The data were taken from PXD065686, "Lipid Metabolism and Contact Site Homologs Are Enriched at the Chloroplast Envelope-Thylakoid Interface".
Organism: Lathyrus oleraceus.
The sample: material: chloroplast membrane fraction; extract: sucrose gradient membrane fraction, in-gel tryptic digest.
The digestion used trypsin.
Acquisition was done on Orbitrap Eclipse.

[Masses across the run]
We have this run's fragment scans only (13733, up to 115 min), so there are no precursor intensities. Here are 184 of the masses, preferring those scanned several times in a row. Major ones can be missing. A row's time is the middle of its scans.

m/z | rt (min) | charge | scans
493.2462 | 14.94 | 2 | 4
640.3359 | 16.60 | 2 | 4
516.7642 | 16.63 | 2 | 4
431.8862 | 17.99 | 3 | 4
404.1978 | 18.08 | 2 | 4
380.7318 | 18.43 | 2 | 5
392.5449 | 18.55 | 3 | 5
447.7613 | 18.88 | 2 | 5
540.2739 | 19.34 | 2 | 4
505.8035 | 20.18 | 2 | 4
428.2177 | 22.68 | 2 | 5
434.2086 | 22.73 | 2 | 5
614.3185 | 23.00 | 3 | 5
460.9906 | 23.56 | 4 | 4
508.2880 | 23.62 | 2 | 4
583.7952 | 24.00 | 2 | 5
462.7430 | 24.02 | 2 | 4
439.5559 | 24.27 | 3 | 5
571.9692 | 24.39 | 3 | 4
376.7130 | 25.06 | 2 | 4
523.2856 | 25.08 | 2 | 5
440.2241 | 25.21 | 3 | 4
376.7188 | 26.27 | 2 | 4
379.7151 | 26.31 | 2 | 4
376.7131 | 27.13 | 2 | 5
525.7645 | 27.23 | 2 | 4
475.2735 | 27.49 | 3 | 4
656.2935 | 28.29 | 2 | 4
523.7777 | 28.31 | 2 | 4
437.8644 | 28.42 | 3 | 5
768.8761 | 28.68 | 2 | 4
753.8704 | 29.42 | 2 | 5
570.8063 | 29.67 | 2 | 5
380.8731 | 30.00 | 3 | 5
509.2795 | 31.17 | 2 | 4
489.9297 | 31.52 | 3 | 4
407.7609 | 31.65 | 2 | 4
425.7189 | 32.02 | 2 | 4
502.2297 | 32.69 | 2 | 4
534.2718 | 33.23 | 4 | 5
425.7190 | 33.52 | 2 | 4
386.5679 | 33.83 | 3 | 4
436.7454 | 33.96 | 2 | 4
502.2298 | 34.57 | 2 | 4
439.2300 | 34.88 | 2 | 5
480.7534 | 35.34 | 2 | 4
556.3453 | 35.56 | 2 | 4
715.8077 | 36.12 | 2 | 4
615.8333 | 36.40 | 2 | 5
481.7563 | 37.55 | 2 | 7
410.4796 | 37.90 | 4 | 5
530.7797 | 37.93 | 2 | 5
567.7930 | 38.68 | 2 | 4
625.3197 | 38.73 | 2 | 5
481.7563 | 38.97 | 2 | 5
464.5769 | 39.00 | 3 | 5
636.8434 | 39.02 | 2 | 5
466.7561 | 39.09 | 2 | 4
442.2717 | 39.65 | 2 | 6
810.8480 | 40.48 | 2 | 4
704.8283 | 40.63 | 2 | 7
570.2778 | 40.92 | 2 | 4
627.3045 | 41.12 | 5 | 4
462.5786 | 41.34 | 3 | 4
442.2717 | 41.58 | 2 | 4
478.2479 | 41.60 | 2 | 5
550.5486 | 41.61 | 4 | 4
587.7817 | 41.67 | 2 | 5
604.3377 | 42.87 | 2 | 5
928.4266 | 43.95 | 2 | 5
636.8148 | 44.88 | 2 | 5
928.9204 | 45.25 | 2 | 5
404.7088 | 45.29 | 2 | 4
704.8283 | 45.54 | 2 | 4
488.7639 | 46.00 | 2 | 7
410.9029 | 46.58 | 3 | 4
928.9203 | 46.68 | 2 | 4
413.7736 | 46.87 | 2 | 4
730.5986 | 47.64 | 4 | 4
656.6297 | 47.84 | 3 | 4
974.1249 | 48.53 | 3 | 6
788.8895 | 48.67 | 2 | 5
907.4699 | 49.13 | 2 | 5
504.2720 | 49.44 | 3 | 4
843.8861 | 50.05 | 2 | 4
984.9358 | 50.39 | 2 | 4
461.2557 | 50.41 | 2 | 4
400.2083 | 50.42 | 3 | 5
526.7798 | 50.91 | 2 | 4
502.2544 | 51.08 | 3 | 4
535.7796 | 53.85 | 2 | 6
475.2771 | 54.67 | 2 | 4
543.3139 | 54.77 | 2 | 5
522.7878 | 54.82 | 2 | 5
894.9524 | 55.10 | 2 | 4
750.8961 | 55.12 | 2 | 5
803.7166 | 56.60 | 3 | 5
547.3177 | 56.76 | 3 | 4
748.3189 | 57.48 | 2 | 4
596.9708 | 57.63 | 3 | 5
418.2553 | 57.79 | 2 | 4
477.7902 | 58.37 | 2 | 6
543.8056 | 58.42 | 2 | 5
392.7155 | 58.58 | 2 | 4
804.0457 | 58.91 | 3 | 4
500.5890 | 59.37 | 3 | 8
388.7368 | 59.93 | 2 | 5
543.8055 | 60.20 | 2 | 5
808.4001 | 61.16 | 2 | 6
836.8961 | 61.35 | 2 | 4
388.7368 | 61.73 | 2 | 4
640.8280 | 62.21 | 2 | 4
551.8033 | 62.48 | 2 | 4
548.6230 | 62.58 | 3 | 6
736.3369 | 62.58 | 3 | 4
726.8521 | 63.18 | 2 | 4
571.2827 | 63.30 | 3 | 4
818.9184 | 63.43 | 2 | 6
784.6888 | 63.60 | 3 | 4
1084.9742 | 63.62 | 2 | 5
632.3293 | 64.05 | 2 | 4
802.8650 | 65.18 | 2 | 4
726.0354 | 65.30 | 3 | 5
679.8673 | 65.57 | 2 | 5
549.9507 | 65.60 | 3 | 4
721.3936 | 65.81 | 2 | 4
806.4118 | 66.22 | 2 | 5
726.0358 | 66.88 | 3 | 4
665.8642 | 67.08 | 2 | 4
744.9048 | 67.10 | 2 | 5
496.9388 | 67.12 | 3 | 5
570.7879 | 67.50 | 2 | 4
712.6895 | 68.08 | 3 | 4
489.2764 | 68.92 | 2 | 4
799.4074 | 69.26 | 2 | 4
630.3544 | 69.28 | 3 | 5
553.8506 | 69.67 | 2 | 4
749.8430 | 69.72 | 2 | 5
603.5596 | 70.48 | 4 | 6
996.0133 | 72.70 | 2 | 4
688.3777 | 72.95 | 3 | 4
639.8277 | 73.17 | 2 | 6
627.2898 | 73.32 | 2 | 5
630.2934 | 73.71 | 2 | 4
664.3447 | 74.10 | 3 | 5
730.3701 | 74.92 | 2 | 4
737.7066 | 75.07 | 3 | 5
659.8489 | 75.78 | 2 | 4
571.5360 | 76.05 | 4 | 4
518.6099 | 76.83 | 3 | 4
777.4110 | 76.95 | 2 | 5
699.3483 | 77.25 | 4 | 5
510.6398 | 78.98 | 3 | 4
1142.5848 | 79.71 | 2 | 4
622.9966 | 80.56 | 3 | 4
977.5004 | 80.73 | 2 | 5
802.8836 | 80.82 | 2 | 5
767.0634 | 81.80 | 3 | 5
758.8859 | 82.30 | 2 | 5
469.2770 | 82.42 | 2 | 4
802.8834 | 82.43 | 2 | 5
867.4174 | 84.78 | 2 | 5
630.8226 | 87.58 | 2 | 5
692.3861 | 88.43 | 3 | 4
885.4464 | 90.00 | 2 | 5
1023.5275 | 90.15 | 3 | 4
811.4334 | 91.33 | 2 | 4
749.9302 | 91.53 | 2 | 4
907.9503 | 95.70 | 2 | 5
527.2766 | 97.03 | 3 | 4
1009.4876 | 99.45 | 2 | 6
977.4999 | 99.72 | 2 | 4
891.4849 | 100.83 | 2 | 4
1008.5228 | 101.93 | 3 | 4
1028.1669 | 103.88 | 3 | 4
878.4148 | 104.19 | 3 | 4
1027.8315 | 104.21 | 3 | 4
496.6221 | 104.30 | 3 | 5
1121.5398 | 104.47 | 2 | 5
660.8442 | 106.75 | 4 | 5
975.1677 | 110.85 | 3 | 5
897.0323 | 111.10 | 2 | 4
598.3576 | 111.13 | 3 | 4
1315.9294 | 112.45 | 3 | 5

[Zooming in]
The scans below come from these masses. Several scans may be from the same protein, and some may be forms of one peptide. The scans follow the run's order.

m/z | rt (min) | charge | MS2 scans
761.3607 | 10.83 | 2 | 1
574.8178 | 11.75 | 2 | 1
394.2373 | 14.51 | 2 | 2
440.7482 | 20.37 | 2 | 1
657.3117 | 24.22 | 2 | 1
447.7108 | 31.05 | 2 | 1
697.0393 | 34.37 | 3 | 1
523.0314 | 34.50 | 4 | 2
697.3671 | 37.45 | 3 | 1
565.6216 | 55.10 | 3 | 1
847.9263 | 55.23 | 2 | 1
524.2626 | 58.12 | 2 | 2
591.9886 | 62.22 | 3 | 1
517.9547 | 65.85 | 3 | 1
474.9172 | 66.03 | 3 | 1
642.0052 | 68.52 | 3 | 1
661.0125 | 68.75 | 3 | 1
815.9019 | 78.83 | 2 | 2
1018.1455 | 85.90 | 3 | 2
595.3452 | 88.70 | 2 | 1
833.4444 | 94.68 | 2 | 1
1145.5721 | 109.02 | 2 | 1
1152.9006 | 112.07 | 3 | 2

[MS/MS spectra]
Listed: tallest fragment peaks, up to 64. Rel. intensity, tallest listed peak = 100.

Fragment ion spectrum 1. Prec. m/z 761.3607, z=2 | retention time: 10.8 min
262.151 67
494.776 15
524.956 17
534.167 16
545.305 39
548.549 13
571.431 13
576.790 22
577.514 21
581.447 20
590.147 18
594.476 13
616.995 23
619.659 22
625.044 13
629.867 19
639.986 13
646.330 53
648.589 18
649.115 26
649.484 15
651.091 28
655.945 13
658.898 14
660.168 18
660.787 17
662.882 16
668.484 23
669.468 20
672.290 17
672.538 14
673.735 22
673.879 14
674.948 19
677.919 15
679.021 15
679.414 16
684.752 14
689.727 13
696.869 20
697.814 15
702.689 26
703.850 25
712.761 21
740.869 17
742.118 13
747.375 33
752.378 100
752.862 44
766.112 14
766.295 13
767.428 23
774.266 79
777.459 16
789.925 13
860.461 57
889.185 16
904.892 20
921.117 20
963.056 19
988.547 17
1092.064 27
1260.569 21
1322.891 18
Plausible peptides:
  DDSDTKLQNKDSR: secure
Source protein: CAAX prenyl protease 2/Lysostaphin resistance protein A-like domain-containing protein (KIW84_043986, A0A9D4XGP5)
Fragment annotation: 262.151 -> y2; 494.776 -> y8++; 534.167 -> b5; 545.305 -> y9++; 646.330 -> y11++; 703.850 -> y12++; 747.375 -> y6; 860.461 -> y7; 988.547 -> y8; 1260.569 -> b11

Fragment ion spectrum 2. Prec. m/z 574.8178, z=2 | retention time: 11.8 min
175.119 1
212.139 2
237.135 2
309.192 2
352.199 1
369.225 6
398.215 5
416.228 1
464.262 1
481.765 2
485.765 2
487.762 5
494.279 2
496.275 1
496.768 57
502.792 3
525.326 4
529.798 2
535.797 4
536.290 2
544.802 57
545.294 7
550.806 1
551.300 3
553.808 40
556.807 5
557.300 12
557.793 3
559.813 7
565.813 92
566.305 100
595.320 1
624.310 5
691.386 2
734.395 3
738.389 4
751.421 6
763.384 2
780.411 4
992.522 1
Plausible peptides:
  GSPRPERPPR: secure
Source protein: RNA-binding protein cp31b (KIW84_041942, A0A9D4XEC0)
Fragment annotation: 175.119 -> y1; 352.199 -> y3-NH3; 369.225 -> y3; 398.215 -> b4; 487.762 -> b9++; 494.279 -> y8-NH3++; 502.792 -> y8++; 525.326 -> y4; 565.813 -> prec-H2O++; 566.305 -> prec-NH3++; 624.310 -> b6; 734.395 -> y6-NH3; 751.421 -> y6; 763.384 -> b7-NH3; 780.411 -> b7

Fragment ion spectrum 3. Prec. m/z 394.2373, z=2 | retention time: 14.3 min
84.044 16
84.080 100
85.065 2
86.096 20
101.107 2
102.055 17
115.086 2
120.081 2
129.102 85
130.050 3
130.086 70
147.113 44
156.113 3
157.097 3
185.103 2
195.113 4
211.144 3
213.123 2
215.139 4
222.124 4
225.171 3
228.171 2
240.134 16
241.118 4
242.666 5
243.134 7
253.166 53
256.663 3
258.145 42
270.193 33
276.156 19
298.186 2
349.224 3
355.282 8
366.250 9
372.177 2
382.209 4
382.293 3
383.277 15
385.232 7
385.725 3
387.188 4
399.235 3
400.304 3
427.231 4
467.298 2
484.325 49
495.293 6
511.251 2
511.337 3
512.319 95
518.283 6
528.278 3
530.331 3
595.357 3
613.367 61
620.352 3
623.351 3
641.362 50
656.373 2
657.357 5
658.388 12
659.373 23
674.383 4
Plausible peptides:
  LSGEILR: outside chance
Source protein: heme oxygenase (biliverdin-producing) (HO1, Q93VB1), if the peptide is right
Fragment annotation: 84.044 -> imm(E-H2O); 86.096 -> imm(L/I); 102.055 -> imm(E); 240.134 -> b3-H2O; 256.663 -> y4-H2O++; 258.145 -> b3; 270.193 -> y2-H2O; 383.277 -> y3-H2O; 385.232 -> prec-H2O++; 385.725 -> prec-NH3++; 387.188 -> b4; 512.319 -> y4-H2O; 530.331 -> y4; 656.373 -> y6-H2O; 657.357 -> y6-NH3; 674.383 -> y6

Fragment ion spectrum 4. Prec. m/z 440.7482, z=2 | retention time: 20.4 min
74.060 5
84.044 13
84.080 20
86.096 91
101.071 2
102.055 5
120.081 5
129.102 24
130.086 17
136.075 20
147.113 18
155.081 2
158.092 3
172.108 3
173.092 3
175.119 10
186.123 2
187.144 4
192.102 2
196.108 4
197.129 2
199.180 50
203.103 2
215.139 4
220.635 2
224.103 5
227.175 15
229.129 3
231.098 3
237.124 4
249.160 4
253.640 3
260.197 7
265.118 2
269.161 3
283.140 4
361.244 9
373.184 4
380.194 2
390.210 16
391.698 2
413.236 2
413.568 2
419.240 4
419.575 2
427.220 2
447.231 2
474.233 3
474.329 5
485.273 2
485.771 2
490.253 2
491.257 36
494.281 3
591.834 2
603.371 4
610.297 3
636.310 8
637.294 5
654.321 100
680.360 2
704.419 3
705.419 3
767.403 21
Plausible peptides:
  ILYTGSAR: secure
Source protein: Aldehyde dehydrogenase (KIW84_071226, A0A9D4ZSW1)
Fragment annotation: 74.060 -> imm(T); 86.096 -> imm(L/I); 136.075 -> imm(Y); 158.092 -> y1-NH3; 175.119 -> y1; 199.180 -> a2; 227.175 -> b2; 229.129 -> y2-NH3; 237.124 -> y5-H2O++; 265.118 -> internal-YT; 373.184 -> y4-NH3; 390.210 -> y4; 474.233 -> y5-NH3; 491.257 -> y5; 636.310 -> y6-H2O; 637.294 -> y6-NH3; 654.321 -> y6; 767.403 -> y7
Probable second peptide in the scan: M(+15.99)GKPGQTEITLK (3+), giving 147.113 -> y1; 260.197 -> y2; 361.244 -> y3; 474.329 -> y4; 603.371 -> y5; 704.419 -> y6

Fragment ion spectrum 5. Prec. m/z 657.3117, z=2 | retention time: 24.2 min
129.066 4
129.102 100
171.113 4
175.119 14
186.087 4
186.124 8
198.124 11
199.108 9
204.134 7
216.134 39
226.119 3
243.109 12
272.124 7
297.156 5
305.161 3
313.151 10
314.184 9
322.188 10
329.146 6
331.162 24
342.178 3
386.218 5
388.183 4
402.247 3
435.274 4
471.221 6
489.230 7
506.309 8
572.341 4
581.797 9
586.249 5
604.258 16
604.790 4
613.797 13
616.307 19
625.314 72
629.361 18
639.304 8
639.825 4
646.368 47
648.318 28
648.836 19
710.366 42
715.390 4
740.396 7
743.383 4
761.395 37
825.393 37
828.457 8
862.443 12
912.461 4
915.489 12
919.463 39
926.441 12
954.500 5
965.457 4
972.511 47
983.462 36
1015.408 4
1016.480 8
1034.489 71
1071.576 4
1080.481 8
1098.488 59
Plausible peptides:
  SKDGTN(+0.98)GM(+15.99)AIFR: secure
Source protein: Photosystem II reaction center Psb28 protein (KIW84_061754, A0A9D5A4L6)
Fragment annotation: 175.119 -> y1; 198.124 -> b2-H2O; 199.108 -> b2-NH3; 216.134 -> b2; 305.161 -> y2-NH3; 313.151 -> b3-H2O; 322.188 -> y2; 331.162 -> b3; 388.183 -> b4; 435.274 -> y3; 471.221 -> b5-H2O; 489.230 -> b5; 506.309 -> y4; 581.797 -> y11-CH4SO++; 586.249 -> b6-H2O; 604.258 -> b6; 604.790 -> y11-H2O++; 613.797 -> y11++; 625.314 -> prec-CH4SO++; 646.368 -> y6-CH4SO; 710.366 -> y6; 761.395 -> y7-CH4SO; 825.393 -> y7; 862.443 -> y8-CH4SO; 919.463 -> y9-CH4SO; 926.441 -> y8; 965.457 -> y9-H2O; 983.462 -> y9; 1034.489 -> y10-CH4SO; 1080.481 -> y10-H2O; 1098.488 -> y10

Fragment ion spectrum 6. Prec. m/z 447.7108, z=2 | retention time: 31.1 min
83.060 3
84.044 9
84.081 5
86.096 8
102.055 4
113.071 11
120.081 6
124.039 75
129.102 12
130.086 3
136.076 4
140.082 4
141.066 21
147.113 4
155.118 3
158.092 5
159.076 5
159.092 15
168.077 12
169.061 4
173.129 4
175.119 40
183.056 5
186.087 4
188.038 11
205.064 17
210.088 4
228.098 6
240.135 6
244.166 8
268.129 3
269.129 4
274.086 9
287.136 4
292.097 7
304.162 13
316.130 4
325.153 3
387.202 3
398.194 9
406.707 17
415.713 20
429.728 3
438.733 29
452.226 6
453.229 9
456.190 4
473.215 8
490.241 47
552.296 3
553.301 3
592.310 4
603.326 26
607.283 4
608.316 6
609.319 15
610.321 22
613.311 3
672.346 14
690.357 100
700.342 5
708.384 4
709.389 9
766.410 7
Plausible peptides:
  GM(+15.99)SLWER: secure
Source protein: GST N-terminal domain-containing protein (KIW84_010029, A0A9D5B978)
Fragment annotation: 84.044 -> imm(E-H2O); 86.096 -> imm(L/I); 102.055 -> imm(E); 141.066 -> b2-CH4SO; 158.092 -> y1-NH3; 159.092 -> imm(W); 175.119 -> y1; 205.064 -> b2; 228.098 -> b3-CH4SO; 274.086 -> b3-H2O; 287.136 -> y2-NH3; 292.097 -> b3; 304.162 -> y2; 316.130 -> internal-WE; 387.202 -> internal-SLW; 415.713 -> prec-CH4SO++; 473.215 -> y3-NH3; 490.241 -> y3; 603.326 -> y4; 672.346 -> y5-H2O; 690.357 -> y5

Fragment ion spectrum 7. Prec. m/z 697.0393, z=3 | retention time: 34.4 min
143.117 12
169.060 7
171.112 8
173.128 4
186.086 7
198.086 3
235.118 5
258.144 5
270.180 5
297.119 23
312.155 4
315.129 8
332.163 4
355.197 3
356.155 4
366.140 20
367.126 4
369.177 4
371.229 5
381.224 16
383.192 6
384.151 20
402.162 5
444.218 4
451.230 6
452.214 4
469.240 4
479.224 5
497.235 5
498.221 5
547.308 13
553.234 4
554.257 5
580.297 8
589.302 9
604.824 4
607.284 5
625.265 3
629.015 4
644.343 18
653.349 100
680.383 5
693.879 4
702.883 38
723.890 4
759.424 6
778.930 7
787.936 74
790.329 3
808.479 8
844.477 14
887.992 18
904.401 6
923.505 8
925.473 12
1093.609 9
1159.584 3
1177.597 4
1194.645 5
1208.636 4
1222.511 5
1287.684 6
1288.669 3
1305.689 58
Plausible peptides:
  EGQSIGIVPDGIDKNGKPHK: secure
Source protein: Ferredoxin--NADP reductase, leaf isozyme, chloroplastic (PETH, P10933)
Fragment annotation: 143.117 -> internal-IG-CO; 169.060 -> b2-H2O; 171.112 -> internal-IG; 186.086 -> internal-GQ; 235.118 -> internal-PH; 258.144 -> internal-SIG; 270.180 -> internal-GIV; 297.119 -> b3-H2O; 312.155 -> internal-VPD; 315.129 -> b3; 369.177 -> internal-VPDG; 371.229 -> internal-SIGI; 381.224 -> y3; 383.192 -> internal-PDGI; 384.151 -> b4-H2O; 402.162 -> b4; 497.235 -> b5-H2O; 498.221 -> b5-NH3; 547.308 -> y10++; 554.257 -> b6-H2O; 604.824 -> y11++; 644.343 -> y12-H2O++; 653.349 -> y12++; 680.383 -> y6; 693.879 -> y13-H2O++; 702.883 -> y13++; 759.424 -> y14++; 778.930 -> y15-H2O++; 787.936 -> y15++; 808.479 -> y7; 844.477 -> y16++; 887.992 -> y17++; 923.505 -> y8; 1093.609 -> y10; 1208.636 -> y11; 1287.684 -> y12-H2O; 1288.669 -> y12-NH3; 1305.689 -> y12

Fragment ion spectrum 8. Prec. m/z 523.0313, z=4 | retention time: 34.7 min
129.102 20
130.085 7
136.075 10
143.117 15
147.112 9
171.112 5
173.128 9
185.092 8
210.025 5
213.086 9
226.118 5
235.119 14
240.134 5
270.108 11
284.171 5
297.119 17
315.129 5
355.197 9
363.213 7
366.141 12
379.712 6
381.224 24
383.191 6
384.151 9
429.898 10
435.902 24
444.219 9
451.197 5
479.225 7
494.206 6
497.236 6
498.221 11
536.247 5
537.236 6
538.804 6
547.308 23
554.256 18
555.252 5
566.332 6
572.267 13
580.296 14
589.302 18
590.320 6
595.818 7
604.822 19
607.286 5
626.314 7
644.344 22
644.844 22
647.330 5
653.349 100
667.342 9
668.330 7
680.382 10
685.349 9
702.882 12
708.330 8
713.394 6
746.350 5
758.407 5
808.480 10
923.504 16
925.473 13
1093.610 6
Same neutral mass as scan 7, at another charge and at about the same time. The peaks in common include that scan's y6, y7, y8, y10, y10++, y11++, y12++ and y13++.
Plausible peptides:
  EGQSIGIVPDGIDKNGKPHK: secure
Source protein: Ferredoxin--NADP reductase, leaf isozyme, chloroplastic (PETH, P10933)
Fragment annotation: 129.102 -> y1-H2O; 130.085 -> y1-NH3; 143.117 -> internal-IG-CO; 147.112 -> y1; 171.112 -> internal-IG; 185.092 -> internal-PD-CO; 213.086 -> internal-PD; 235.119 -> internal-PH; 270.108 -> internal-PDG; 284.171 -> y2; 297.119 -> b3-H2O; 315.129 -> b3; 363.213 -> y3-H2O; 381.224 -> y3; 383.191 -> internal-PDGI; 384.151 -> b4-H2O; 435.902 -> y12+++; 497.236 -> b5-H2O; 498.221 -> b5-NH3; 547.308 -> y10++; 554.256 -> b6-H2O; 572.267 -> b6; 595.818 -> y11-H2O++; 604.822 -> y11++; 626.314 -> internal-PDGIDK; 644.344 -> y12-H2O++; 644.844 -> y12-H2O++ isotope; 653.349 -> y12++; 667.342 -> b7-H2O; 668.330 -> b7-NH3; 680.382 -> y6; 685.349 -> b7; 702.882 -> y13++; 808.480 -> y7; 923.504 -> y8; 1093.610 -> y10

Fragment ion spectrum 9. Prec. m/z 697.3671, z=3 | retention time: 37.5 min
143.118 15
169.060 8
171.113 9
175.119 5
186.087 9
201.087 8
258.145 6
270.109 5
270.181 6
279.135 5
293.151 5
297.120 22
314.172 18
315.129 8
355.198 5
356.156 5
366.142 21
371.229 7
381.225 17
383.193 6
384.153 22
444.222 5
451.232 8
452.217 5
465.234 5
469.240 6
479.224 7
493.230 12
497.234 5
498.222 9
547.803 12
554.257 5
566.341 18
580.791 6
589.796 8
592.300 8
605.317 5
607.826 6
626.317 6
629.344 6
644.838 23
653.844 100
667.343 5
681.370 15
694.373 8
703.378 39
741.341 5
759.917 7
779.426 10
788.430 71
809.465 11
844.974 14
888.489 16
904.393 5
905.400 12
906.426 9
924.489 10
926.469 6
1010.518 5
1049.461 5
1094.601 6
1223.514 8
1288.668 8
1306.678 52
Against scan 8, the neutral mass is about 0.98 Da heavier. The peaks in common include that scan's b3 and y3. Moved by the same mass, divided by the ion's charge: scan 8's y6 to 681.370, y7 to 809.465, y8 to 924.489, y10 to 1094.601, y10++ to 547.803.
Plausible peptides:
  EGQSIGIVPDGIDKN(+0.98)GKPHK: secure
Source protein: Ferredoxin--NADP reductase, leaf isozyme, chloroplastic (PETH, P10933)
Fragment annotation: 143.118 -> internal-IG-CO; 169.060 -> b2-H2O; 171.113 -> internal-IG; 186.087 -> internal-GQ; 258.145 -> internal-SIG; 270.109 -> internal-PDG; 270.181 -> internal-GIV; 297.120 -> b3-H2O; 315.129 -> b3; 371.229 -> internal-SIGI; 381.225 -> y3; 383.193 -> internal-PDGI; 384.153 -> b4-H2O; 497.234 -> b5-H2O; 498.222 -> b5-NH3; 547.803 -> y10++; 554.257 -> b6-H2O; 566.341 -> y5; 605.317 -> y11++; 626.317 -> internal-PDGIDK; 644.838 -> y12-H2O++; 653.844 -> y12++; 667.343 -> b7-H2O; 681.370 -> y6; 694.373 -> y13-H2O++; 703.378 -> y13++; 759.917 -> y14++; 779.426 -> y15-H2O++; 788.430 -> y15++; 809.465 -> y7; 844.974 -> y16++; 888.489 -> y17++; 924.489 -> y8; 1094.601 -> y10; 1288.668 -> y12-H2O; 1306.678 -> y12

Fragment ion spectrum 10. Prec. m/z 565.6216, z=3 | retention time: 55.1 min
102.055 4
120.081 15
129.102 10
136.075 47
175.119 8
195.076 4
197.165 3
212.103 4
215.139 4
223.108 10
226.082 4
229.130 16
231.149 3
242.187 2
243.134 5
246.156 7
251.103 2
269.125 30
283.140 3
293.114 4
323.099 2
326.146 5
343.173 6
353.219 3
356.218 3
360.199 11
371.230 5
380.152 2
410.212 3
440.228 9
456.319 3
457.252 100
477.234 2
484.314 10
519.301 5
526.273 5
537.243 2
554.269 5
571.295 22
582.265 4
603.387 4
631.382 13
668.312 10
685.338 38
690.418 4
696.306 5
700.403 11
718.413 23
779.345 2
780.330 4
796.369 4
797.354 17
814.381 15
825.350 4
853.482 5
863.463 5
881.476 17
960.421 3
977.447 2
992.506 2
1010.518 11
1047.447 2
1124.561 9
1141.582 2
Plausible peptides:
  KLELFSYENNPNAR: secure
Source protein: GST N-terminal domain-containing protein (KIW84_010029, A0A9D5B978)
Fragment annotation: 102.055 -> imm(E); 120.081 -> imm(F); 136.075 -> imm(Y); 175.119 -> y1; 212.103 -> internal-NP; 215.139 -> internal-LE-CO; 223.108 -> internal-SY-CO; 229.130 -> y4++; 242.187 -> b2; 243.134 -> internal-LE; 246.156 -> y2; 251.103 -> internal-SY; 283.140 -> internal-PNA; 293.114 -> internal-YE; 326.146 -> internal-NNP; 343.173 -> y6++; 353.219 -> b3-H2O; 356.218 -> internal-LEL; 360.199 -> y3; 371.230 -> b3; 440.228 -> y4-NH3; 456.319 -> a4; 457.252 -> y4; 477.234 -> internal-ELFS; 484.314 -> b4; 554.269 -> y5-NH3; 571.295 -> y5; 603.387 -> a5; 631.382 -> b5; 668.312 -> y6-NH3; 685.338 -> y6; 690.418 -> a6; 700.403 -> b6-H2O; 718.413 -> b6; 796.369 -> y7-H2O; 797.354 -> y7-NH3; 814.381 -> y7; 853.482 -> a7; 863.463 -> b7-H2O; 881.476 -> b7; 960.421 -> y8-NH3; 977.447 -> y8; 992.506 -> b8-H2O; 1010.518 -> b8; 1047.447 -> y9-NH3; 1124.561 -> b9

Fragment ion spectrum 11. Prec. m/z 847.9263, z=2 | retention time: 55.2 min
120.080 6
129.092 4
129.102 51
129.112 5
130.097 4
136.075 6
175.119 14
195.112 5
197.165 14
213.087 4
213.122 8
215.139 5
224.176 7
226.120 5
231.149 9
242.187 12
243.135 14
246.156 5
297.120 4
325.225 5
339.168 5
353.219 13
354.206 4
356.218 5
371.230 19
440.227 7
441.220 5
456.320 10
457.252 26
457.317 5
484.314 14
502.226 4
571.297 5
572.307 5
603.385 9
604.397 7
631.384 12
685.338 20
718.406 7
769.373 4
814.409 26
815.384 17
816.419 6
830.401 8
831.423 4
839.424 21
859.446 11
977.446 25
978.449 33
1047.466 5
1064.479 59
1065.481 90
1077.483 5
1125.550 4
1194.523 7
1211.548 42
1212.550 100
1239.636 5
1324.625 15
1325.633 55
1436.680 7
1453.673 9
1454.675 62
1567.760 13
Same neutral mass as scan 10, in a different charge state and at about the same time. Recurring here: scan 10's b4, b5, y1, y2, y4, y5, y6 and y8.
Plausible peptides:
  KLELFSYENNPNAR: secure
Source protein: GST N-terminal domain-containing protein (KIW84_010029, A0A9D5B978)
Fragment annotation: 120.080 -> imm(F); 129.112 -> imm(R); 136.075 -> imm(Y); 175.119 -> y1; 224.176 -> b2-H2O; 242.187 -> b2; 246.156 -> y2; 353.219 -> b3-H2O; 354.206 -> b3-NH3; 356.218 -> internal-LEL; 371.230 -> b3; 440.227 -> y4-NH3; 456.320 -> a4; 457.252 -> y4; 484.314 -> b4; 571.297 -> y5; 603.385 -> a5; 631.384 -> b5; 685.338 -> y6; 839.424 -> prec-NH3++; 977.446 -> y8; 1064.479 -> y9; 1194.523 -> y10-NH3; 1211.548 -> y10; 1324.625 -> y11; 1453.673 -> y12

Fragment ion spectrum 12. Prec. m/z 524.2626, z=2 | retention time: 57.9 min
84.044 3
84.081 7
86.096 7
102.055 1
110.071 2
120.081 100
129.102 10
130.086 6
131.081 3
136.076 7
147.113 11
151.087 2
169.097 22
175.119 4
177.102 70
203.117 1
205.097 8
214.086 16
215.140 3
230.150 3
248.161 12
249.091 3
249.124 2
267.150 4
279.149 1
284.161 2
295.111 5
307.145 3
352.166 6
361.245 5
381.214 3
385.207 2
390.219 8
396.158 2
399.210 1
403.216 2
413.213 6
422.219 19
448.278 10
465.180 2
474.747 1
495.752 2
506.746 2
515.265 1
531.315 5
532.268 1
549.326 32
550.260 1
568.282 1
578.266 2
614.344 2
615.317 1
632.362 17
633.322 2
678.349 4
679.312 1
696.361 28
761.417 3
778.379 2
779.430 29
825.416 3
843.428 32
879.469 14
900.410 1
Plausible peptides:
  GFFM(+15.99)TSLTK: secure
Source protein: CAAX prenyl protease 2/Lysostaphin resistance protein A-like domain-containing protein (KIW84_043986, A0A9D4XGP5)
Fragment annotation: 84.081 -> imm(K-NH3); 86.096 -> imm(L/I); 120.081 -> imm(F); 129.102 -> y1-H2O; 130.086 -> y1-NH3; 147.113 -> y1; 177.102 -> a2; 205.097 -> b2; 215.140 -> internal-LT; 230.150 -> y2-H2O; 248.161 -> y2; 249.091 -> internal-M(+15.99)T; 295.111 -> internal-FM(+15.99); 352.166 -> b3; 361.245 -> y3; 390.219 -> y7-CH4SO++; 396.158 -> internal-FM(+15.99)T; 403.216 -> internal-TSLT; 413.213 -> y7-H2O++; 422.219 -> y7++; 448.278 -> y4; 495.752 -> y8++; 531.315 -> y5-H2O; 549.326 -> y5; 632.362 -> y6-CH4SO; 678.349 -> y6-H2O; 696.361 -> y6; 779.430 -> y7-CH4SO; 825.416 -> y7-H2O; 843.428 -> y7

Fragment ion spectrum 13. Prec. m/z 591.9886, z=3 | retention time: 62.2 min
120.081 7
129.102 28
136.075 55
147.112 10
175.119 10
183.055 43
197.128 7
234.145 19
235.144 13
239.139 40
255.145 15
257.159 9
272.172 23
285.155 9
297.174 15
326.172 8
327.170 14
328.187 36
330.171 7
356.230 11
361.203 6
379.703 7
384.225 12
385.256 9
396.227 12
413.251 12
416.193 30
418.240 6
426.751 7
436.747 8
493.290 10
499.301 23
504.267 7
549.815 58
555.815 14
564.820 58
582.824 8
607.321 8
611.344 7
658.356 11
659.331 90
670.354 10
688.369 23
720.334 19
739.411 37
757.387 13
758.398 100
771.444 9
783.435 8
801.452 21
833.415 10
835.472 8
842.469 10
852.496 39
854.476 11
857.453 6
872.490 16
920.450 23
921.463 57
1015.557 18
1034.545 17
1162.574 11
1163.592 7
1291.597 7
Plausible peptides: unassigned

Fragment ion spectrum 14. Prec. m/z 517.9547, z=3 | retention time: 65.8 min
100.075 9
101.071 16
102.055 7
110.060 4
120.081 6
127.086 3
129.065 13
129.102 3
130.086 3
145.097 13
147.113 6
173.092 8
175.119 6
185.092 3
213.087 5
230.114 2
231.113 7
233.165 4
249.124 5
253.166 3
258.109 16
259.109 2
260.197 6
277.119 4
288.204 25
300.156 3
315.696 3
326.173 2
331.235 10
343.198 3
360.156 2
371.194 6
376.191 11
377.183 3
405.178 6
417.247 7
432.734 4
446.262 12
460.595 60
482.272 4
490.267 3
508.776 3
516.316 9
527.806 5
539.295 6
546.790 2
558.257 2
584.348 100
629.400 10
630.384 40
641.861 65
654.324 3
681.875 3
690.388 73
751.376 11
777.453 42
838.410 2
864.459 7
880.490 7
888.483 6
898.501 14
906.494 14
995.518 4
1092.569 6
Plausible peptides:
  ATPDIRPGDIVEIR: secure
Source protein: 60S ribosomal protein L19 (KIW84_025144, A0A9D4YIQ2)
Fragment annotation: 102.055 -> imm(E); 145.097 -> a2; 173.092 -> b2; 175.119 -> y1; 185.092 -> internal-PD-CO; 213.087 -> internal-PD; 288.204 -> y2; 326.173 -> internal-PDI; 417.247 -> y3; 460.595 -> y12+++; 482.272 -> internal-PDIR; 516.316 -> y4; 527.806 -> y9++; 584.348 -> y10++; 629.400 -> y5; 641.861 -> y11++; 681.875 -> y12-NH3++; 690.388 -> y12++; 880.490 -> y8-H2O; 898.501 -> y8

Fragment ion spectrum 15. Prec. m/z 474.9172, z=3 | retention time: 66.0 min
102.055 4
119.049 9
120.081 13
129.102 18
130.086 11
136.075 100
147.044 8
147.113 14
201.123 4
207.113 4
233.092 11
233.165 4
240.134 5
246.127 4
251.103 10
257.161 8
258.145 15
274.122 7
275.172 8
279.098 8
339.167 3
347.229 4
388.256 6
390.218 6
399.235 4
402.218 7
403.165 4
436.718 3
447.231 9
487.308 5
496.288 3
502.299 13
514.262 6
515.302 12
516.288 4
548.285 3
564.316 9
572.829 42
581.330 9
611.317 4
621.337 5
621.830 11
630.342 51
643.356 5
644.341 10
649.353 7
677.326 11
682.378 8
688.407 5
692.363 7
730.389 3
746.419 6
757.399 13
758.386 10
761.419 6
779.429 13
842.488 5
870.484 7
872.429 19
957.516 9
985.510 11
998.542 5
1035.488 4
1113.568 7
Plausible peptides:
  YDLREPFNLQK: secure
Source protein: CAAX prenyl protease 2/Lysostaphin resistance protein A-like domain-containing protein (KIW84_043986, A0A9D4XGP5)
Fragment annotation: 102.055 -> imm(E); 120.081 -> imm(F); 129.102 -> y1-H2O; 130.086 -> y1-NH3; 136.075 -> imm(Y); 147.113 -> y1; 251.103 -> a2; 257.161 -> y2-H2O; 258.145 -> y2-NH3; 275.172 -> y2; 279.098 -> b2; 339.167 -> b5++; 388.256 -> y3; 399.235 -> internal-LRE; 496.288 -> internal-LREP; 502.299 -> y4; 514.262 -> internal-DLRE; 516.288 -> y8++; 548.285 -> b4; 564.316 -> y9-NH3++; 572.829 -> y9++; 621.337 -> y10-H2O++; 621.830 -> y10-NH3++; 630.342 -> y10++; 677.326 -> b5; 746.419 -> y6; 1035.488 -> b8

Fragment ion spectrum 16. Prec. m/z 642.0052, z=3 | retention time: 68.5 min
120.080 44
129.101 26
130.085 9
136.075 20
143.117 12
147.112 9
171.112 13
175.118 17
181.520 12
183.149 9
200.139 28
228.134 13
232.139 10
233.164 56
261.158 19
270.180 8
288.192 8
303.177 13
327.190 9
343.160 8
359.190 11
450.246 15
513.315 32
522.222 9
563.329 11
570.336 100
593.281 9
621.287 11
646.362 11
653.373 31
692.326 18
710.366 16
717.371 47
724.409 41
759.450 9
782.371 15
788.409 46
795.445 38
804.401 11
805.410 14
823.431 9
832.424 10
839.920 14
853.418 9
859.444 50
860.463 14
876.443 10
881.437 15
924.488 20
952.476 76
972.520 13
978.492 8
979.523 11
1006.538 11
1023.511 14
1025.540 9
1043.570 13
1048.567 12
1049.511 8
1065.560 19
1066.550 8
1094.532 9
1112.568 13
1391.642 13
Plausible peptides:
  FIYDKDVAIAAM(+15.99)GPIQR: secure
Source protein: mitochondrial processing peptidase (KIW84_034697, A0A9D4Y4M4)
Fragment annotation: 120.080 -> imm(F); 136.075 -> imm(Y); 143.117 -> internal-VA-CO; 171.112 -> internal-VA; 175.118 -> y1; 233.164 -> a2; 261.158 -> b2; 303.177 -> y2; 327.190 -> y6-CH4SO++; 359.190 -> y6++; 513.315 -> y4; 522.222 -> internal-YDKD; 570.336 -> y5; 653.373 -> y6-CH4SO; 717.371 -> y6; 724.409 -> y7-CH4SO; 782.371 -> b6; 788.409 -> y7; 795.445 -> y8-CH4SO; 823.431 -> y15-H2O++; 832.424 -> y15++; 859.444 -> y8; 881.437 -> b7; 952.476 -> b8; 972.520 -> y9; 1043.570 -> y10; 1065.560 -> b9

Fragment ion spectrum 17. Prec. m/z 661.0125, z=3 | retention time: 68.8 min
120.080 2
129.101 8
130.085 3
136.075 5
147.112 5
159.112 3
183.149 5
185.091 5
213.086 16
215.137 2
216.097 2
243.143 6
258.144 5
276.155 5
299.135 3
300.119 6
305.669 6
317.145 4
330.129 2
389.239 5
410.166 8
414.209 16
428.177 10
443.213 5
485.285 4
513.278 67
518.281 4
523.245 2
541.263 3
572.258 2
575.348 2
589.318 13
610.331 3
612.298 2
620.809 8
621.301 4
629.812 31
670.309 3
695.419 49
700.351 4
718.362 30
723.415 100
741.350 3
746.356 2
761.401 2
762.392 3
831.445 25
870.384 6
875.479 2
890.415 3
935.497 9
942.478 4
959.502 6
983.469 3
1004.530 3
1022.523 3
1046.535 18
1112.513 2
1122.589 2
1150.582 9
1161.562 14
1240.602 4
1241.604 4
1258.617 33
Plausible peptides:
  RQEVPIPDSQIEAEIEK: secure
Source protein: Acetyl-coenzyme A carboxylase carboxyl transferase subunit alpha, chloroplastic (ACCA, Q41008)
Fragment annotation: 129.101 -> y1-H2O; 130.085 -> y1-NH3; 147.112 -> y1; 185.091 -> internal-PD-CO; 213.086 -> internal-PD; 216.097 -> internal-SQ; 258.144 -> y2-H2O; 276.155 -> y2; 300.119 -> internal-PDS; 305.669 -> b5++; 330.129 -> internal-EAE; 389.239 -> y3; 414.209 -> b3; 428.177 -> internal-PDSQ; 443.213 -> internal-IEAE; 485.285 -> a4; 513.278 -> b4; 518.281 -> y4; 541.263 -> internal-PDSQI; 589.318 -> y5; 610.331 -> b5; 620.809 -> y11-H2O++; 621.301 -> y11-NH3++; 629.812 -> y11++; 695.419 -> a6; 700.351 -> y6-H2O; 718.362 -> y6; 723.415 -> b6; 831.445 -> y7; 935.497 -> b8; 942.478 -> y8-NH3; 959.502 -> y8; 1022.523 -> b9; 1046.535 -> y9; 1122.589 -> a10; 1150.582 -> b10; 1161.562 -> y10; 1240.602 -> y11-H2O; 1241.604 -> y11-H2O isotope; 1258.617 -> y11

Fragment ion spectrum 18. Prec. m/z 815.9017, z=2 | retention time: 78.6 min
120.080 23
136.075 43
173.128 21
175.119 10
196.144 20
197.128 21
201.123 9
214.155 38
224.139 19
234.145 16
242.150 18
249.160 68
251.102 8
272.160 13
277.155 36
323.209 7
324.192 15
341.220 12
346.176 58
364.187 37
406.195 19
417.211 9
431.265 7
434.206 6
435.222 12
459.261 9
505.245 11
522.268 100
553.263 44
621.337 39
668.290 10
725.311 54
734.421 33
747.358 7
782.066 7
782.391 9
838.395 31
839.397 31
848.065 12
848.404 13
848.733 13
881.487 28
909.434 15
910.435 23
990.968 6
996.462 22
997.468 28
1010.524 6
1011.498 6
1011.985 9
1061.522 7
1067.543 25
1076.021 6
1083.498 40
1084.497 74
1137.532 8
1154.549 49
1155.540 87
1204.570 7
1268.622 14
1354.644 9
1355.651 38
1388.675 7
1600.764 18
Plausible peptides:
  LYSIASSAIGDFGDSK: secure
Source protein: Ferredoxin--NADP reductase, leaf isozyme, chloroplastic (PETH, P10933)
Fragment annotation: 120.080 -> imm(F); 136.075 -> imm(Y); 234.145 -> y2; 242.150 -> internal-AIG; 249.160 -> a2; 272.160 -> internal-SIA; 277.155 -> b2; 346.176 -> b3-H2O; 364.187 -> b3; 406.195 -> y4; 435.222 -> internal-YSIA; 459.261 -> b4-H2O; 553.263 -> y5; 668.290 -> y6; 725.311 -> y7; 838.395 -> y8; 839.397 -> y8 isotope; 909.434 -> y9; 996.462 -> y10; 1083.498 -> y11; 1354.644 -> y14

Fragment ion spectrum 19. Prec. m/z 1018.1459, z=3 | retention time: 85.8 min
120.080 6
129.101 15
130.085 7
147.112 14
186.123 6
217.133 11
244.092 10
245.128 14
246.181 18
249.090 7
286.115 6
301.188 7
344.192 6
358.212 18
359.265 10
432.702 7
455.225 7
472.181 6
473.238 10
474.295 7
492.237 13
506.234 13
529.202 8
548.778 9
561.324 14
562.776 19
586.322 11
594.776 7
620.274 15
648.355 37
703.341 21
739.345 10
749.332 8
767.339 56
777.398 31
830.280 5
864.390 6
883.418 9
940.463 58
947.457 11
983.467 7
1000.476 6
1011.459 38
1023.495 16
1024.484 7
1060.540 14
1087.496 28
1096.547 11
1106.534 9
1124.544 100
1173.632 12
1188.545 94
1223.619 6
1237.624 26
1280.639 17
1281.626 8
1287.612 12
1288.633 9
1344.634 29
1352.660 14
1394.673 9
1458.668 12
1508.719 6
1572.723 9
Plausible peptides:
  TGGKEM(+15.99)FPFLIDQNNGVTM(+15.99)YESSDIVK: secure
Source protein: GST N-terminal domain-containing protein (KIW84_010029, A0A9D5B978)
Fragment annotation: 120.080 -> imm(F); 129.101 -> y1-H2O; 130.085 -> y1-NH3; 147.112 -> y1; 186.123 -> internal-GK; 217.133 -> internal-FP-CO; 244.092 -> internal-DQ; 245.128 -> internal-FP; 246.181 -> y2; 249.090 -> internal-TM(+15.99); 286.115 -> internal-NNG; 344.192 -> b4; 358.212 -> internal-PFL; 359.265 -> y3; 432.702 -> b8++; 455.225 -> b5-H2O; 472.181 -> internal-DQNN; 473.238 -> b5; 474.295 -> y4; 506.234 -> b9++; 561.324 -> y5; 562.776 -> b10++; 586.322 -> internal-PFLID; 594.776 -> y10++; 620.274 -> b6; 648.355 -> y6; 703.341 -> b7-CH4SO; 739.345 -> a7; 749.332 -> b7-H2O; 767.339 -> b7; 777.398 -> y7; 864.390 -> b8; 883.418 -> b16++; 940.463 -> y8; 947.457 -> b9-CH4SO; 983.467 -> b18++; 1011.459 -> b9; 1023.495 -> y9-CH4SO; 1060.540 -> b10-CH4SO; 1087.496 -> y9; 1096.547 -> a10; 1106.534 -> b10-H2O; 1124.544 -> b10; 1173.632 -> b11-CH4SO; 1188.545 -> y10; 1223.619 -> y11-CH4SO; 1237.624 -> b11; 1280.639 -> y12-CH4SO; 1287.612 -> y11; 1344.634 -> y12; 1352.660 -> b12; 1394.673 -> y13-CH4SO; 1458.668 -> y13; 1508.719 -> y14-CH4SO; 1572.723 -> y14

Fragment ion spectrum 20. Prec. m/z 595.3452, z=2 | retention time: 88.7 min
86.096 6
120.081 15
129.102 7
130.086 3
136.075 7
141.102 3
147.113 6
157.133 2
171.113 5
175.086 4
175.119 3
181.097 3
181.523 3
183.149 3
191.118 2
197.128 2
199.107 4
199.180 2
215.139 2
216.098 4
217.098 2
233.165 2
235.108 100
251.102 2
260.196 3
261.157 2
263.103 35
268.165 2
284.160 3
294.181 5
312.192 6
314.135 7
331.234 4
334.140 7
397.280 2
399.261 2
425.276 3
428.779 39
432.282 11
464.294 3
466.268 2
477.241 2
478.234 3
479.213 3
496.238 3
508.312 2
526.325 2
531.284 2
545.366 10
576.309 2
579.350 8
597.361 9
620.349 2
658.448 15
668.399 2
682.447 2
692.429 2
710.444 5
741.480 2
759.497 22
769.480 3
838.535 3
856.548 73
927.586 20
Plausible peptides:
  DFAPTLITALK: secure
Source protein: Aldehyde dehydrogenase (KIW84_071226, A0A9D4ZSW1)
Fragment annotation: 86.096 -> imm(L/I); 120.081 -> imm(F); 129.102 -> y1-H2O; 130.086 -> y1-NH3; 147.113 -> y1; 171.113 -> internal-PT-CO; 181.097 -> internal-PT-H2O; 197.128 -> internal-TL-H2O; 199.107 -> internal-PT; 215.139 -> internal-TL; 235.108 -> a2; 260.196 -> y2; 263.103 -> b2; 294.181 -> internal-PTL-H2O; 312.192 -> internal-PTL; 331.234 -> y3; 334.140 -> b3; 399.261 -> internal-LITA; 425.276 -> internal-PTLI; 428.779 -> y8++; 432.282 -> y4; 464.294 -> y9++; 526.325 -> internal-PTLIT; 545.366 -> y5; 597.361 -> internal-PTLITA; 658.448 -> y6; 741.480 -> y7-H2O; 759.497 -> y7; 838.535 -> y8-H2O; 856.548 -> y8; 927.586 -> y9

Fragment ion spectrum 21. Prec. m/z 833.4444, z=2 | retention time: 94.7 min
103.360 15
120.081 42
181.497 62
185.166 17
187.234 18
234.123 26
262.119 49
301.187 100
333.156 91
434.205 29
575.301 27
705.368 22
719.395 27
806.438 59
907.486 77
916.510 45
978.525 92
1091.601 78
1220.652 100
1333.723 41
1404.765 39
Plausible peptides:
  NFALELATSSLASVSR: secure
Source protein: GST N-terminal domain-containing protein (KIW84_010029, A0A9D5B978)
Fragment annotation: 120.081 -> imm(F); 234.123 -> a2; 262.119 -> b2; 333.156 -> b3; 719.395 -> y7; 806.438 -> y8; 907.486 -> y9; 978.525 -> y10; 1091.601 -> y11; 1220.652 -> y12; 1333.723 -> y13; 1404.765 -> y14

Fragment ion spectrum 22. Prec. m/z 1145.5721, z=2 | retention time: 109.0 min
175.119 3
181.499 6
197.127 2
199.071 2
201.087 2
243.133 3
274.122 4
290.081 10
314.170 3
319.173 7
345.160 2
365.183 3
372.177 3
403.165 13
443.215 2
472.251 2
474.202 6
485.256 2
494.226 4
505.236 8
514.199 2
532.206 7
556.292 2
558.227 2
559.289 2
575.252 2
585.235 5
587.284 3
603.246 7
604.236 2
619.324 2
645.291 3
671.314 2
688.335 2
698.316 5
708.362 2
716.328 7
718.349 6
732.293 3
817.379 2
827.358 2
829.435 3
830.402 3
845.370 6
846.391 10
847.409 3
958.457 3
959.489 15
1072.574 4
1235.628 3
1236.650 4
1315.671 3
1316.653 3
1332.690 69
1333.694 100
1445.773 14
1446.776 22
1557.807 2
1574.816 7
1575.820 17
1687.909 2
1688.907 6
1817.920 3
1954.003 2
Plausible peptides:
  EALC(+57.02)ELELPYILQNVGEGSR: secure
Source protein: GST N-terminal domain-containing protein (KIW84_010029, A0A9D5B978)
Fragment annotation: 175.119 -> y1; 201.087 -> b2; 243.133 -> internal-EL; 274.122 -> internal-LC(+57.02); 290.081 -> internal-C(+57.02)E; 314.170 -> b3; 319.173 -> y3; 345.160 -> internal-ALC(+57.02); 372.177 -> internal-ELE; 403.165 -> internal-LC(+57.02)E; 474.202 -> b4; 505.236 -> y5; 532.206 -> internal-C(+57.02)ELE; 575.252 -> a5; 585.235 -> b5-H2O; 587.284 -> y6-NH3; 603.246 -> b5; 688.335 -> a6; 698.316 -> b6-H2O; 716.328 -> b6; 718.349 -> y7; 817.379 -> a7; 827.358 -> b7-H2O; 845.370 -> b7; 958.457 -> b8; 959.489 -> y9; 1072.574 -> y10; 1235.628 -> y11; 1315.671 -> y12-NH3; 1332.690 -> y12; 1333.694 -> y12 isotope; 1445.773 -> y13; 1446.776 -> y13 isotope; 1574.816 -> y14; 1687.909 -> y15

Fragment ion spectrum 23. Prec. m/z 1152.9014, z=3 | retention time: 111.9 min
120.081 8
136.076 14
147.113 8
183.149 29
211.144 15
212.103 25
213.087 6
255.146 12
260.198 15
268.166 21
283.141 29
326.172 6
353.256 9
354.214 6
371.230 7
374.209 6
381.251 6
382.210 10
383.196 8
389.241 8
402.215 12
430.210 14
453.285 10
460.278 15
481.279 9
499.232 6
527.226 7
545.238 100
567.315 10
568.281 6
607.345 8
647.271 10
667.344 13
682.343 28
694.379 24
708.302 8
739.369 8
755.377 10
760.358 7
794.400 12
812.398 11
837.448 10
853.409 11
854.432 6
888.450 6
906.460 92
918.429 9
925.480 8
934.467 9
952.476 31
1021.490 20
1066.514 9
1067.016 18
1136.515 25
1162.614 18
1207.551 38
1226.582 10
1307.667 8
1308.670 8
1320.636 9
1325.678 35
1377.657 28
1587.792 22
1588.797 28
Plausible peptides:
  VGGGPLGEGLDPLYPGGAFDPLGLADDPDSFAELK: secure
Source protein: Chlorophyll a-b binding protein 215, chloroplastic (CAB215, P27520)
Fragment annotation: 120.081 -> imm(F); 136.076 -> imm(Y); 147.113 -> y1; 183.149 -> internal-PL-CO; 211.144 -> internal-PL; 212.103 -> internal-GGP; 213.087 -> internal-DP; 260.198 -> y2; 268.166 -> internal-GPL; 283.141 -> internal-PGGA; 326.172 -> internal-LDP; 371.230 -> y3-H2O; 374.209 -> internal-PLY; 381.251 -> internal-PLGL; 383.196 -> internal-GLDP; 389.241 -> y3; 430.210 -> internal-PGGAF; 453.285 -> a6; 460.278 -> y4; 481.279 -> b6; 545.238 -> internal-PGGAFD; 567.315 -> internal-PLGEGL; 607.345 -> y5; 647.271 -> internal-PDSFAE; 667.344 -> b8; 694.379 -> y6; 794.400 -> y15++; 837.448 -> b10; 888.450 -> y8-H2O; 906.460 -> y8; 934.467 -> b11-H2O; 952.476 -> b11; 1021.490 -> y9; 1066.514 -> y21++; 1067.016 -> y21++ isotope; 1136.515 -> y10; 1162.614 -> b13; 1207.551 -> y11; 1307.667 -> b14-H2O; 1308.670 -> b14-H2O isotope; 1320.636 -> y12; 1325.678 -> b14; 1377.657 -> y13; 1587.792 -> y15; 1588.797 -> y15 isotope

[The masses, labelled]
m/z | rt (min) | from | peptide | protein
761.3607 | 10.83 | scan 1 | DDSDTKLQNKDSR | CAAX prenyl protease 2/Lysostaphin resistance protein A-like domain-containing protein (A0A9D4XGP5)
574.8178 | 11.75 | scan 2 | GSPRPERPPR | RNA-binding protein cp31b (A0A9D4XEC0)
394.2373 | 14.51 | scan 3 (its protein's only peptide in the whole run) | LSGEILR (only a guess) | HO1, if the peptide is right (rests on one peptide)
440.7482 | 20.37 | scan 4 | ILYTGSAR | Aldehyde dehydrogenase (A0A9D4ZSW1)
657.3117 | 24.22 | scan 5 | SKDGTN(+0.98)GM(+15.99)AIFR | Photosystem II reaction center Psb28 protein (A0A9D5A4L6)
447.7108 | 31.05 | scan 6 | GM(+15.99)SLWER | GST N-terminal domain-containing protein (A0A9D5B978)
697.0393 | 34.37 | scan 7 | EGQSIGIVPDGIDKNGKPHK | PETH
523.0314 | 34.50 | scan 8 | EGQSIGIVPDGIDKNGKPHK | PETH
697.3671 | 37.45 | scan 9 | EGQSIGIVPDGIDKN(+0.98)GKPHK | PETH
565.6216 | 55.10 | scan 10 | KLELFSYENNPNAR | GST N-terminal domain-containing protein (A0A9D5B978)
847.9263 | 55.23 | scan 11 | KLELFSYENNPNAR | GST N-terminal domain-containing protein (A0A9D5B978)
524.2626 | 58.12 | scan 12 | GFFM(+15.99)TSLTK | CAAX prenyl protease 2/Lysostaphin resistance protein A-like domain-containing protein (A0A9D4XGP5)
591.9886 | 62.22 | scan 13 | unassigned | -
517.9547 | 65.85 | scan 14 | ATPDIRPGDIVEIR | 60S ribosomal protein L19 (A0A9D4YIQ2)
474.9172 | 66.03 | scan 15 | YDLREPFNLQK | CAAX prenyl protease 2/Lysostaphin resistance protein A-like domain-containing protein (A0A9D4XGP5)
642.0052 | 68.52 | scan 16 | FIYDKDVAIAAM(+15.99)GPIQR | mitochondrial processing peptidase (A0A9D4Y4M4)
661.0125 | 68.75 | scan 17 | RQEVPIPDSQIEAEIEK | ACCA
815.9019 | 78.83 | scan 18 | LYSIASSAIGDFGDSK | PETH
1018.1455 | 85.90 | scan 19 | TGGKEM(+15.99)FPFLIDQNNGVTM(+15.99)YESSDIVK | GST N-terminal domain-containing protein (A0A9D5B978)
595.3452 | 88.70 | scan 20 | DFAPTLITALK | Aldehyde dehydrogenase (A0A9D4ZSW1)
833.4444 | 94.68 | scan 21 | NFALELATSSLASVSR | GST N-terminal domain-containing protein (A0A9D5B978)
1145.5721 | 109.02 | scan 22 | EALC(+57.02)ELELPYILQNVGEGSR | GST N-terminal domain-containing protein (A0A9D5B978)
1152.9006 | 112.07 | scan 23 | VGGGPLGEGLDPLYPGGAFDPLGLADDPDSFAELK | CAB215

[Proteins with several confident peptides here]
- Scans 1, 12 and 15: 3 peptides of CAAX prenyl protease 2/Lysostaphin resistance protein A-like domain-containing protein (KIW84_043986, A0A9D4XGP5). These scans cover residues 62-74, 165-175 and 249-257 of its 337 residues.
- Scans 4 and 20: 2 peptides of Aldehyde dehydrogenase (KIW84_071226, A0A9D4ZSW1). These scans cover residues 253-260 and 325-335 of its 546 residues.
- Scans 6, 10, 11, 19, 21 and 22: 5 peptides of GST N-terminal domain-containing protein (KIW84_010029, A0A9D5B978). These scans cover residues 75-90, 159-185, 220-226, 235-248 and 252-271 of its 316 residues.
- Scans 7, 8, 9 and 18: 2 peptides of Ferredoxin--NADP reductase, leaf isozyme, chloroplastic (PETH, P10933). These scans cover residues 118-137 and 140-155 of its 360 residues.